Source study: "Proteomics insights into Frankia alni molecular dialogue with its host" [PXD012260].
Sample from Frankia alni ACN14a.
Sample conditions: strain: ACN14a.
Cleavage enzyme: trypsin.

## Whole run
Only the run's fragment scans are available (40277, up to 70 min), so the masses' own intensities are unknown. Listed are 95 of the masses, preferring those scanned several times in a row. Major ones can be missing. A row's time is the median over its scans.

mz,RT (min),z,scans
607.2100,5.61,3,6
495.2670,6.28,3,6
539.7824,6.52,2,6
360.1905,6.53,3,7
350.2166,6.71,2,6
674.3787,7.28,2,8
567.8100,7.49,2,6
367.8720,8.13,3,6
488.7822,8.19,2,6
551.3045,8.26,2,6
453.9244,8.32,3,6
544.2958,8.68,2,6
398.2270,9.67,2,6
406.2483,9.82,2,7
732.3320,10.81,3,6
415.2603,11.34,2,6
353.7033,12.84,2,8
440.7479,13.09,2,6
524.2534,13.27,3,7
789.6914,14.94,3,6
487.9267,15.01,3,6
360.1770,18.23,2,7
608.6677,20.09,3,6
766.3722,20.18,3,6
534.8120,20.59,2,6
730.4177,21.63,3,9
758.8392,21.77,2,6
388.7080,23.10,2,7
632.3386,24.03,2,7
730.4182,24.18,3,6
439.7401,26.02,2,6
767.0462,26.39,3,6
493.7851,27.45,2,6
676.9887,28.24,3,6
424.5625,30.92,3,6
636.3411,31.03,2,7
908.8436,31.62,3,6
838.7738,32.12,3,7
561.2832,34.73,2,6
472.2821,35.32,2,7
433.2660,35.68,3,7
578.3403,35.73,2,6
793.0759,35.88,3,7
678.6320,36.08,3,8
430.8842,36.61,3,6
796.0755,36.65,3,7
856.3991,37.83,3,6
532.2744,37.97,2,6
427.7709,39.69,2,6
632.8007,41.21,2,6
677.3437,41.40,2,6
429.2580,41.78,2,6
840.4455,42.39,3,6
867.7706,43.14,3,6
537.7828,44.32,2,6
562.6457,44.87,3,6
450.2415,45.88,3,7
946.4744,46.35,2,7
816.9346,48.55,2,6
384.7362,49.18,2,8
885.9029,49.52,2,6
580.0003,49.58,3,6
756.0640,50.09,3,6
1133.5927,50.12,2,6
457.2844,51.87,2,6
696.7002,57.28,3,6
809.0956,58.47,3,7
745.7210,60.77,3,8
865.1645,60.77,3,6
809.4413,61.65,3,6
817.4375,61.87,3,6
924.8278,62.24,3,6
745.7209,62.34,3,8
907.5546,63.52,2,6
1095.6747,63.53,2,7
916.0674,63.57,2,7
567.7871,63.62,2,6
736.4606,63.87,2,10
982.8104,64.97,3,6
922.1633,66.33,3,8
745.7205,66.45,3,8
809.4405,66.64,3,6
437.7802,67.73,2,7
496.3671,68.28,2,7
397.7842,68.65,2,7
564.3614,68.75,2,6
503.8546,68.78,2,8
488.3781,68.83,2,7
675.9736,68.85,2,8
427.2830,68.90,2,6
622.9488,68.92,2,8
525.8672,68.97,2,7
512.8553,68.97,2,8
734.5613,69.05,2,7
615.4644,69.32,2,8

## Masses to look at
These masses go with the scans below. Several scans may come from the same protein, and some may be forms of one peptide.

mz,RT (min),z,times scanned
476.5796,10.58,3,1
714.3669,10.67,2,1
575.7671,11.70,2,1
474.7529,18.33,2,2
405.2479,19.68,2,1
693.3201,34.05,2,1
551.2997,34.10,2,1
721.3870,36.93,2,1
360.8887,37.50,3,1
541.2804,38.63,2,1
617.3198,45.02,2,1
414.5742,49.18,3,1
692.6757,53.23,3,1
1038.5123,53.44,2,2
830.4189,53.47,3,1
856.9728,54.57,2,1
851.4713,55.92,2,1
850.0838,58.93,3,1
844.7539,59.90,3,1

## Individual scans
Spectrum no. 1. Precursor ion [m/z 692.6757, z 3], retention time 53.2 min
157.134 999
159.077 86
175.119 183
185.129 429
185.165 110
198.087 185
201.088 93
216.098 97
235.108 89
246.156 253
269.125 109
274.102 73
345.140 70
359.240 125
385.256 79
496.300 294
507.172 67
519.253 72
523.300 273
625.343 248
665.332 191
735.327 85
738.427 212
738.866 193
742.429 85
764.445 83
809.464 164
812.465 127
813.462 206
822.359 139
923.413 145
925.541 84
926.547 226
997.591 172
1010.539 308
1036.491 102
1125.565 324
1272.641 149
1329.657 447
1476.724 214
Explained peaks:
y1 175.119
y2 246.156
y3 359.240
y4 496.300
y5 625.343
y6 738.427
y7 809.464
y9 1010.539
y10 1125.565
y11 1272.641
y12 1329.657
y12(2+) 665.332
y13 1476.724
y13(2+) 738.866
b2 185.129
a2 157.134
int(SA) 159.077
int(AGS-18) 198.087
int(AE) 201.088
int(AGS) 216.098
int(GSAE) 345.140
Candidates, best first:
* AIAGSAEFGFDSNALEHLAR 99%

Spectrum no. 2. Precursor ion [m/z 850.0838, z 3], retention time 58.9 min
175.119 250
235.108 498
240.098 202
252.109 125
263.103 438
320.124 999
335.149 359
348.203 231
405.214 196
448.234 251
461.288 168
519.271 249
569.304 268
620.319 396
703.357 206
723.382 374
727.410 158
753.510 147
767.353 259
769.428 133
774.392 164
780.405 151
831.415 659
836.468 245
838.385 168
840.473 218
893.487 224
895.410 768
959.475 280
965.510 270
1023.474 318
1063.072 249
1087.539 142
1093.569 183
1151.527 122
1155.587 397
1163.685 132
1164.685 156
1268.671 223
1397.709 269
Explained peaks:
y1 175.119
y2 335.149
y3 448.234
y4 519.271
y5 620.319
y6 767.353
y7 838.385
y8 895.410
y9 1023.474
y10 1151.527
b2 263.103
b3 320.124
b7 780.405
b8 893.487
b10 1155.587
b11 1268.671
b12 1397.709
y6-64 703.357
y7-64 774.392
y8-64 831.415
y9-64 959.475
y10-64 1087.539
a2 235.108
int(PLH) 348.203
int(IPLH) 461.288
int(PLHIFD) 723.382
Candidates, best first:
* DFGIPLHIFDIEQQGAM[Oxidation]TAIC[Carbamidomethyl]R 99%

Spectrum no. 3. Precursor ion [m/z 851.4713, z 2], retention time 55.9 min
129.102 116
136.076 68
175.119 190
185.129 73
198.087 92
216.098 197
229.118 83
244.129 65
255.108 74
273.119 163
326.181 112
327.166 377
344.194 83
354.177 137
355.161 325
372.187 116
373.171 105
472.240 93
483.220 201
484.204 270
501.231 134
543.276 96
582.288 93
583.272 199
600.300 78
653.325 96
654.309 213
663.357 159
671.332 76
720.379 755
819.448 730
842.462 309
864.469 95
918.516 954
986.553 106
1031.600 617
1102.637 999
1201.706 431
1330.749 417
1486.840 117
Explained peaks:
y1 175.119
y6 663.357
y7 720.379
y8 819.448
y9 918.516
y10 1031.600
y11 1102.637
y12 1201.706
y13 1330.749
y15 1486.840
b2 216.098
b3 273.119
b4 372.187
b5 501.231
b6 600.300
b7 671.332
b2-18 198.087
b3-18 255.108
b4-18 354.177
b4-17 355.161
b5-18 483.220
b5-17 484.204
b6-18 582.288
b6-17 583.272
b7-18 653.325
b7-17 654.309
a4 344.194
precursor-18(2+) 842.462
int(AI) 185.129
int(VE) 229.118
int(SGV) 244.129
int(SGVE) 373.171
Candidates, best first:
* QSGVEVAIVVGGGNLFR 99%

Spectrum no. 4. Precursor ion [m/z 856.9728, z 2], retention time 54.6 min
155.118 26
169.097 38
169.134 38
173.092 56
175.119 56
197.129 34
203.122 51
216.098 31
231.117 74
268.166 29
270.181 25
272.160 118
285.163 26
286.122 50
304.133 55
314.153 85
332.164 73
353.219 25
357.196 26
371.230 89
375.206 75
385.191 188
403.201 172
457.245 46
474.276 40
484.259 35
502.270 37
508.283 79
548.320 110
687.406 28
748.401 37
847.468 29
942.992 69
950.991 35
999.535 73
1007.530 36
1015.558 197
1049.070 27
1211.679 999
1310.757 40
Explained peaks:
y1 175.119
y4 548.320
y6 748.401
y7 847.468
y9 1015.558
y9(2+) 508.283
y11 1211.679
y12 1310.757
b2 231.117
b3 332.164
b4 403.201
b5 502.270
b3-18 314.153
b4-18 385.191
b5-18 484.259
a2 203.122
a4 375.206
a5 474.276
int(PA) 169.097
int(VP-28) 169.134
int(TA) 173.092
int(VP) 197.129
int(AVP) 268.166
int(TAV) 272.160
int(MTA-18) 286.122
int(MTA) 304.133
Candidates, best first:
* VMTAVPVPAVAEPYIR 99%

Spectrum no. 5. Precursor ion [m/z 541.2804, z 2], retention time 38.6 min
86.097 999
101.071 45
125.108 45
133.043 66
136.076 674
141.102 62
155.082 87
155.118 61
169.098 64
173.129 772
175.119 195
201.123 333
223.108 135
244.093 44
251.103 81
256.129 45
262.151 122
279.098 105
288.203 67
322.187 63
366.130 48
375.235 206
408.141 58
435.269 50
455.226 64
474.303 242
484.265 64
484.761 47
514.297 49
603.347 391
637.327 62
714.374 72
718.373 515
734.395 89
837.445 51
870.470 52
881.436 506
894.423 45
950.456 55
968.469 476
Explained peaks:
y1 175.119
y2 262.151
y3 375.235
y4 474.303
y5 603.347
y6 718.373
y7 881.436
y8 968.469
b2 201.123
y8-18 950.456
a2 173.129
int(SY-28) 223.108
int(SY) 251.103
int(YD) 279.098
int(SYD) 366.130
int(YDE) 408.141
Imm-L/I 86.097
Imm-Y 136.076
Candidates, best first:
* LSYDEVISR 99%

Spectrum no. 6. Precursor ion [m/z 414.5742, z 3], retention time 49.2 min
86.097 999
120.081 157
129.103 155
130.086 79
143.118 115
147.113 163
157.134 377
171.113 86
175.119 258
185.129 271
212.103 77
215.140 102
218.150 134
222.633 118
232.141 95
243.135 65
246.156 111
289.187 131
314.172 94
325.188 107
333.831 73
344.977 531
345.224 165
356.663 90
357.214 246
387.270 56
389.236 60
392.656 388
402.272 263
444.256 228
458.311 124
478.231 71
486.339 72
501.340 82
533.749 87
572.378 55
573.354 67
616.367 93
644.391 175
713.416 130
Explained peaks:
y1 147.113
y2 218.150
y3 289.187
y4 402.272
y5 501.340
y6 572.378
b2 185.129
b3 314.172
y1-18 129.103
y1-17 130.086
a2 157.134
Imm-L/I 86.097
Candidates, best first:
* ALELGADAVLAAK 99%

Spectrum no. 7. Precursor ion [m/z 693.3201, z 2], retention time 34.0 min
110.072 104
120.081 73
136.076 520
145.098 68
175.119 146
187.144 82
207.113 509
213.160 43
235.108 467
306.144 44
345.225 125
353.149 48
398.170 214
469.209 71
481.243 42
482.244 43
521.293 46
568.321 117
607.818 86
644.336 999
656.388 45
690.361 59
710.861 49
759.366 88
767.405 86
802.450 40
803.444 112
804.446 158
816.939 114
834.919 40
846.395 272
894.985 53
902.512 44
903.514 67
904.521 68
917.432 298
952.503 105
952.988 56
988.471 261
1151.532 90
Explained peaks: no ion series assigned
Candidates, best first: unassigned

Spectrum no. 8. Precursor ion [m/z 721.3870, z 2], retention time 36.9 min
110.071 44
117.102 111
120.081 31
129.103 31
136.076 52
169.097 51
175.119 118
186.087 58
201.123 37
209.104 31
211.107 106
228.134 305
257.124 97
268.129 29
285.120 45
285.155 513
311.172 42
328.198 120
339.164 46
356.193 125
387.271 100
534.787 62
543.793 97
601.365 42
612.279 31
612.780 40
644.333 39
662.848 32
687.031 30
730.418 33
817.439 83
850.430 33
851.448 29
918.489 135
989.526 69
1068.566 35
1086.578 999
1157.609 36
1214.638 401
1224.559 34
Explained peaks:
y1 175.119
y3 387.271
y5 601.365
y7 817.439
y8 918.489
y9 989.526
y10 1086.578
y10(2+) 543.793
y11 1157.609
y12 1214.638
b2 228.134
b3 285.155
b4 356.193
y10-18 1068.566
y10-18(2+) 534.787
y13-18(2+) 662.848
b2-17 211.107
b3-17 268.129
b4-17 339.164
a4 328.198
int(AP) 169.097
int(QG) 186.087
int(QGA) 257.124
Candidates, best first:
* VQGAPATSEVDLVR 99%

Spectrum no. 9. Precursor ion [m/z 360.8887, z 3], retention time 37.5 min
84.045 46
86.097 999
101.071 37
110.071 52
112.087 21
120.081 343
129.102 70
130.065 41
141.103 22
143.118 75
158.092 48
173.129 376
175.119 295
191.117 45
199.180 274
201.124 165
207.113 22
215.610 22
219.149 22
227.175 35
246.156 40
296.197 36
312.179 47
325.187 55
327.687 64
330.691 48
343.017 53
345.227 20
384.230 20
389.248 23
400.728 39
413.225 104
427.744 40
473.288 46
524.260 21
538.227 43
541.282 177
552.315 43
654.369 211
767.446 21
Explained peaks:
y1 175.119
y2 312.179
y3 413.225
y3(2+) 207.113
y4 541.282
y5 654.369
y5(2+) 327.687
y6 767.446
y6(2+) 384.230
y7(2+) 427.744
b2 227.175
y1-17 158.092
y4-17 524.260
b3-18 296.197
a2 199.180
int(LS-28) 173.129
int(LS) 201.124
Imm-Q-17 84.045
Imm-L/I 86.097
Imm-Q 101.071
Imm-H 110.071
Imm-R-17 112.087
Candidates, best first:
* LLSLLQTHR 99%

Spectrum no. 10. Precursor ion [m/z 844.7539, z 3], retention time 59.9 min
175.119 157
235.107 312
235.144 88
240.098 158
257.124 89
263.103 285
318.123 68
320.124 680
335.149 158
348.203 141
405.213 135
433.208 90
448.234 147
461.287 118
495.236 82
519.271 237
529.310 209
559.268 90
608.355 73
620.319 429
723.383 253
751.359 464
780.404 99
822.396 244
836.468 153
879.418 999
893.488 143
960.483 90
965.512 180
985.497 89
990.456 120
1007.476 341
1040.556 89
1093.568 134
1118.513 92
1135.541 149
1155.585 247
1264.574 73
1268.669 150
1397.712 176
Compared with scan 2, the neutral mass is about 15.99 Da lighter. Recurring here: that scan's b10, b11, b12, y1, y2, y3, y4 and y5. Shifted by that mass: scan 2's y6 to 751.359, y7 to 822.396, y8 to 879.418, y9 to 1007.476, y10 to 1135.541.
Explained peaks:
y1 175.119
y2 335.149
y3 448.234
y4 519.271
y5 620.319
y6 751.359
y7 822.396
y8 879.418
y9 1007.476
y10 1135.541
y11 1264.574
b2 263.103
b3 320.124
b4 433.208
b7 780.404
b8 893.488
b9 1040.556
b10 1155.585
b11 1268.669
b12 1397.712
y2-17 318.123
y9-17 990.456
y9-18(2+) 495.236
y10-17 1118.513
y10-18(2+) 559.268
a2 235.107
a4 405.213
int(QQ) 257.124
int(PLH) 348.203
int(IPLH) 461.287
int(PLHIF) 608.355
int(PLHIFD) 723.383
Candidates, best first:
* DFGIPLHIFDIEQQGAMTAIC[Carbamidomethyl]R 99%

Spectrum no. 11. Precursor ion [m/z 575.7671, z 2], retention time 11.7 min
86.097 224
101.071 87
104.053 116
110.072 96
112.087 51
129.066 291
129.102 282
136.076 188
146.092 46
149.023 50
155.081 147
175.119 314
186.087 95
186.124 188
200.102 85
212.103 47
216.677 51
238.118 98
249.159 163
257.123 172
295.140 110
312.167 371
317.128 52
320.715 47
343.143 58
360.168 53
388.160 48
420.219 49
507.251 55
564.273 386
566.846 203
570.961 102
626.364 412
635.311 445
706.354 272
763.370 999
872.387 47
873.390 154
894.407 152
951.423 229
Explained peaks:
y1 175.119
y4 420.219
y5 507.251
y6 564.273
y7 635.311
y8 706.354
y9 763.370
y10 894.407
y11 951.423
b2 129.066
b3 200.102
b4 257.123
b5 388.160
a2 101.071
a5 360.168
int(AGMG) 317.128
Imm-M 104.053
Imm-R-17 112.087
Candidates, best first:
* GAAGMGAAGSGSTR 99%

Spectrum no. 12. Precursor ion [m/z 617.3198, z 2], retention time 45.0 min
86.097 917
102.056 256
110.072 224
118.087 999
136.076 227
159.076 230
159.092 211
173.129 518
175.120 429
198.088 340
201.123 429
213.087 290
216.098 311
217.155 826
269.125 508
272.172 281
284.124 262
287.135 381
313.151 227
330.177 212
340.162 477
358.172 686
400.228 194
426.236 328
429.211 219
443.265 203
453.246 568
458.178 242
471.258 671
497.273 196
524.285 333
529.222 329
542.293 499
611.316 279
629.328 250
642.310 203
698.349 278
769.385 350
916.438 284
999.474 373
Explained peaks:
y1 118.087
y2 217.155
b3 216.098
b4 287.135
b5 358.172
b6 471.258
b7 542.293
b8 629.328
b11 916.438
b3-18 198.088
b4-18 269.125
b5-18 340.162
b6-18 453.246
b7-18 524.285
b8-18 611.316
b9-18 698.349
b10-18 769.385
b12-18 999.474
a5 330.177
a6 443.265
int(SA) 159.076
int(TV-28) 173.129
int(TV) 201.123
Imm-L/I 86.097
Imm-E 102.056
Candidates, best first:
* AGSAALASSAETVV 99%

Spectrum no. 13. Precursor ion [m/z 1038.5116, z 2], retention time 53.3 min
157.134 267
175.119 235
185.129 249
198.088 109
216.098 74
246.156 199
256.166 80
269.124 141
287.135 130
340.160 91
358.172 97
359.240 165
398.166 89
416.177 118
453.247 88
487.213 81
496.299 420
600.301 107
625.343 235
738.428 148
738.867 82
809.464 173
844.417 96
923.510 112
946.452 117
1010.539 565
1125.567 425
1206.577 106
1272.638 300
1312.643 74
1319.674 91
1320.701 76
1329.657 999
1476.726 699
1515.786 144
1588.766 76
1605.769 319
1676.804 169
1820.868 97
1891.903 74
The same neutral mass as scan 1, at another charge and at about the same time. Shared peaks include that scan's y6, y7, y9, y10, y11, y12, y13 and y13(2+).
Explained peaks:
y1 175.119
y2 246.156
y3 359.240
y4 496.299
y5 625.343
y6 738.428
y7 809.464
y8 923.510
y9 1010.539
y10 1125.567
y11 1272.638
y12 1329.657
y13 1476.726
y13(2+) 738.867
y14 1605.769
y15 1676.804
y17 1820.868
y18 1891.903
y18(2+) 946.452
b2 185.129
b3 256.166
b7 600.301
b6-18 453.247
a2 157.134
int(AGS-18) 198.088
int(AGS) 216.098
int(AGSA) 287.135
Candidates, best first:
* AIAGSAEFGFDSNALEHLAR 99%

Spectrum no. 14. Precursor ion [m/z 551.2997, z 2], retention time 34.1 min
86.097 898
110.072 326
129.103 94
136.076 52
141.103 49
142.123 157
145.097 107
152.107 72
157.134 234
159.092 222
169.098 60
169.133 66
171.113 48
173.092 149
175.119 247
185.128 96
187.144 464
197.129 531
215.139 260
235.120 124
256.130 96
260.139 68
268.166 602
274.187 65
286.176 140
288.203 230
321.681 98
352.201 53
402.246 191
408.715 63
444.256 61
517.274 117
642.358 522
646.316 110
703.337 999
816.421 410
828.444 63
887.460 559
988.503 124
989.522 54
Explained peaks:
y1 175.119
y2 288.203
y3 402.246
y4 517.274
y5 646.316
y6 703.337
y7 816.421
y7(2+) 408.715
y8 887.460
y9 988.503
b2 215.139
b3 286.176
b2-18 197.129
b3-18 268.166
a2 187.144
int(TA-28) 145.097
int(AL-28) 157.134
int(LG) 171.113
int(TA) 173.092
int(AL) 185.128
Imm-L/I 86.097
Candidates, best first:
* LTALGEDNLR 99%

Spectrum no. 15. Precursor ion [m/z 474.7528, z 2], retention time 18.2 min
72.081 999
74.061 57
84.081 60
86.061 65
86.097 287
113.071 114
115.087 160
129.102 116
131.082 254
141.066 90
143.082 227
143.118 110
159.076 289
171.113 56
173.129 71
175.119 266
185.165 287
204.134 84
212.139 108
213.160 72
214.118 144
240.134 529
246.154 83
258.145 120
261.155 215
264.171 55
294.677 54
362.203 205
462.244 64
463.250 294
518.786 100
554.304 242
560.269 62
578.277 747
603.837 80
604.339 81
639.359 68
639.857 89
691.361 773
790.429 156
Explained peaks:
y2 204.134
y3 261.155
y4 362.203
y5 463.250
y6 578.277
y7 691.361
y8 790.429
b2 159.076
b3 258.145
y1-18 129.102
y6-18 560.269
b2-18 141.066
b3-18 240.134
a2 131.082
int(VI-28) 185.165
int(VI) 213.160
Imm-V 72.081
Imm-T 74.061
Imm-K-17 84.081
Imm-L/I 86.097
Candidates, best first:
* GTVIDTTGGK 99%

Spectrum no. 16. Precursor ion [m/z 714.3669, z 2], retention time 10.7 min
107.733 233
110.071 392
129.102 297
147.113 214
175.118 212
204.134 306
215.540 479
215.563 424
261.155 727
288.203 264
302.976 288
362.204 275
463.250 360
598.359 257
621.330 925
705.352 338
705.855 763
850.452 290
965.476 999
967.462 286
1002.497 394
Compared with scan 15, this peptide measures about 479.23 Da heavier. Recurring here: that scan's y2, y3, y4 and y5.
Explained peaks:
y1 147.113
y2 204.134
y3 261.155
y4 362.204
y5 463.250
y12(2+) 621.330
b8 850.452
b9 965.476
y1-18 129.102
precursor-18(2+) 705.352
precursor-17(2+) 705.855
Imm-H 110.071
Candidates, best first:
* GEHRGTVIDTTGGK 99%

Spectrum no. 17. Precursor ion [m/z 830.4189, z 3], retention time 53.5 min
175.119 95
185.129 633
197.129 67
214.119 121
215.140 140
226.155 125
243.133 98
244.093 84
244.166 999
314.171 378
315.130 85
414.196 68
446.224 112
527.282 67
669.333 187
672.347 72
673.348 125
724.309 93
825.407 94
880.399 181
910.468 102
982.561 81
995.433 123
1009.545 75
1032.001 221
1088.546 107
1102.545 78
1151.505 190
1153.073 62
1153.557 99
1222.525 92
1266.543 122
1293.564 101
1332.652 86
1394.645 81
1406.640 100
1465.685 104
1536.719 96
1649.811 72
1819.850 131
Against scan 6, the neutral mass is about 1247.53 Da heavier. Recurring here: that scan's b2 and b3. Shifted by that mass: that scan's y1 to 1394.645 (y13 here), y2 to 1465.685 (y14 here), y3 to 1536.719 (y15 here), y4 to 1649.811 (y16 here).
Explained peaks:
y2 244.166
y4 446.224
y6 724.309
y8 880.399
y9 995.433
y12 1266.543
y13 1394.645
y14 1465.685
y15 1536.719
y16 1649.811
y16(2+) 825.407
y18(2+) 910.468
y21(2+) 1032.001
y22(2+) 1088.546
y23(2+) 1153.073
b2 185.129
b3 314.171
y2-18 226.155
int(LE-28) 215.140
int(LE) 243.133
int(GAD) 244.093
int(GADA) 315.130
Candidates, best first:
* ALELGADAVLAAKDGVDGVYDSDPK 99%

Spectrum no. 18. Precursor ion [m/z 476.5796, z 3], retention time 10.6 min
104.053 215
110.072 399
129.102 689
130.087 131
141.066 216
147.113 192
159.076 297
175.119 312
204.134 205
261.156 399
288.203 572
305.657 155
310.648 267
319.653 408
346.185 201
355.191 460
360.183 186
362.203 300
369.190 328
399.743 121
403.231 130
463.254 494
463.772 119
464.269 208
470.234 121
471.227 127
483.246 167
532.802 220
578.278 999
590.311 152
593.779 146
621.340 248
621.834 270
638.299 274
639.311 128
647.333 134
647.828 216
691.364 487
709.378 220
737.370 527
Same neutral mass as scan 16, in a different charge state and at about the same time. Shared peaks include that scan's y1, y2, y3, y4, y5 and y12(2+).
Explained peaks:
y1 147.113
y2 204.134
y3 261.156
y4 362.203
y5 463.254
y6 578.278
y7 691.364
y7(2+) 346.185
y12(2+) 621.340
b6 638.299
b6(2+) 319.653
b7 737.370
b7(2+) 369.190
b9(2+) 483.246
y1-18 129.102
y1-17 130.087
b6-18(2+) 310.648
b7-18(2+) 360.183
a2 159.076
a7 709.378
Imm-H 110.072
Candidates, best first:
* GEHRGTVIDTTGGK 99%

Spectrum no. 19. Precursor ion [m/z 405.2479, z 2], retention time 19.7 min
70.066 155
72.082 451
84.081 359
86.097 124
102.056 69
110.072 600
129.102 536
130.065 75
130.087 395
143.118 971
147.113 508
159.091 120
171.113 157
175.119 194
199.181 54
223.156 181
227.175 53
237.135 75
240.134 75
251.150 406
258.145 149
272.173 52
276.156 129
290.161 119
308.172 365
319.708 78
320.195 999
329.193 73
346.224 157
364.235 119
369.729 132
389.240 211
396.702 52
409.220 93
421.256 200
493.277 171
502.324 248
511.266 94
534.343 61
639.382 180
Explained peaks:
y1 147.113
y2 276.156
y3 389.240
y4 502.324
y5 639.382
y5(2+) 320.195
y6(2+) 369.729
b2 171.113
b3 308.172
b4 421.256
b5 534.343
y1-18 129.102
y1-17 130.087
y2-18 258.145
b3-18 290.161
a2 143.118
int(LL-28) 199.181
int(HL-28) 223.156
int(LL) 227.175
int(VH) 237.135
int(HL) 251.150
int(HLL) 364.235
int(HLLE) 493.277
Imm-V 72.082
Imm-K-17 84.081
Imm-L/I 86.097
Imm-E 102.056
Imm-H 110.072
Candidates, best first:
* AVHLLEK 99%

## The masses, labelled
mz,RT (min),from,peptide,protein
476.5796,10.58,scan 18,GEHRGTVIDTTGGK,pyrH
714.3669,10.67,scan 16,GEHRGTVIDTTGGK,pyrH
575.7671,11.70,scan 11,GAAGMGAAGSGSTR,RNA polymerase ECF-subfamily sigma factor (Q0RJG4)
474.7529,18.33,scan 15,GTVIDTTGGK,pyrH
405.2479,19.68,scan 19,AVHLLEK,pyrH
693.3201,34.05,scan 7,unassigned,-
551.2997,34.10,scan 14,LTALGEDNLR,pyrH
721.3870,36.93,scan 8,VQGAPATSEVDLVR,RNA polymerase ECF-subfamily sigma factor (Q0RJG4)
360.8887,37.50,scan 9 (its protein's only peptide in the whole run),LLSLLQTHR,DeoR-family transcriptional regulator (Q0RIX2) (rests on one peptide)
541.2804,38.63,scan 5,LSYDEVISR,pyrH
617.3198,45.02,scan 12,AGSAALASSAETVV,pyrH
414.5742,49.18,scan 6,ALELGADAVLAAK,pyrH
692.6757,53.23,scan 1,AIAGSAEFGFDSNALEHLAR,pyrH
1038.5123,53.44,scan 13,AIAGSAEFGFDSNALEHLAR,pyrH
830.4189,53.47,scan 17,ALELGADAVLAAKDGVDGVYDSDPK,pyrH
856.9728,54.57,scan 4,VMTAVPVPAVAEPYIR,pyrH
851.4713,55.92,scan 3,QSGVEVAIVVGGGNLFR,pyrH
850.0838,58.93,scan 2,DFGIPLHIFDIEQQGAM[Oxidation]TAIC[Carbamidomethyl]R,pyrH
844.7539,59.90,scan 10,DFGIPLHIFDIEQQGAMTAIC[Carbamidomethyl]R,pyrH

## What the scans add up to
- Scans 1, 2, 3, 4, 5, 6, 10, 12, 13, 14, 15, 16, 17, 18 and 19: 12 peptides of Uridylate kinase (pyrH, Q0RBL9). These scans cover residues 15-34, 41-57, 90-115, 118-124, 149-173, 184-192 and 207-256 of its 256 residues.
- Scans 8 and 11: 2 peptides of RNA polymerase ECF-subfamily sigma factor (FRAAL3705, Q0RJG4). These scans cover residues 195-208 and 243-256 of its 328 residues.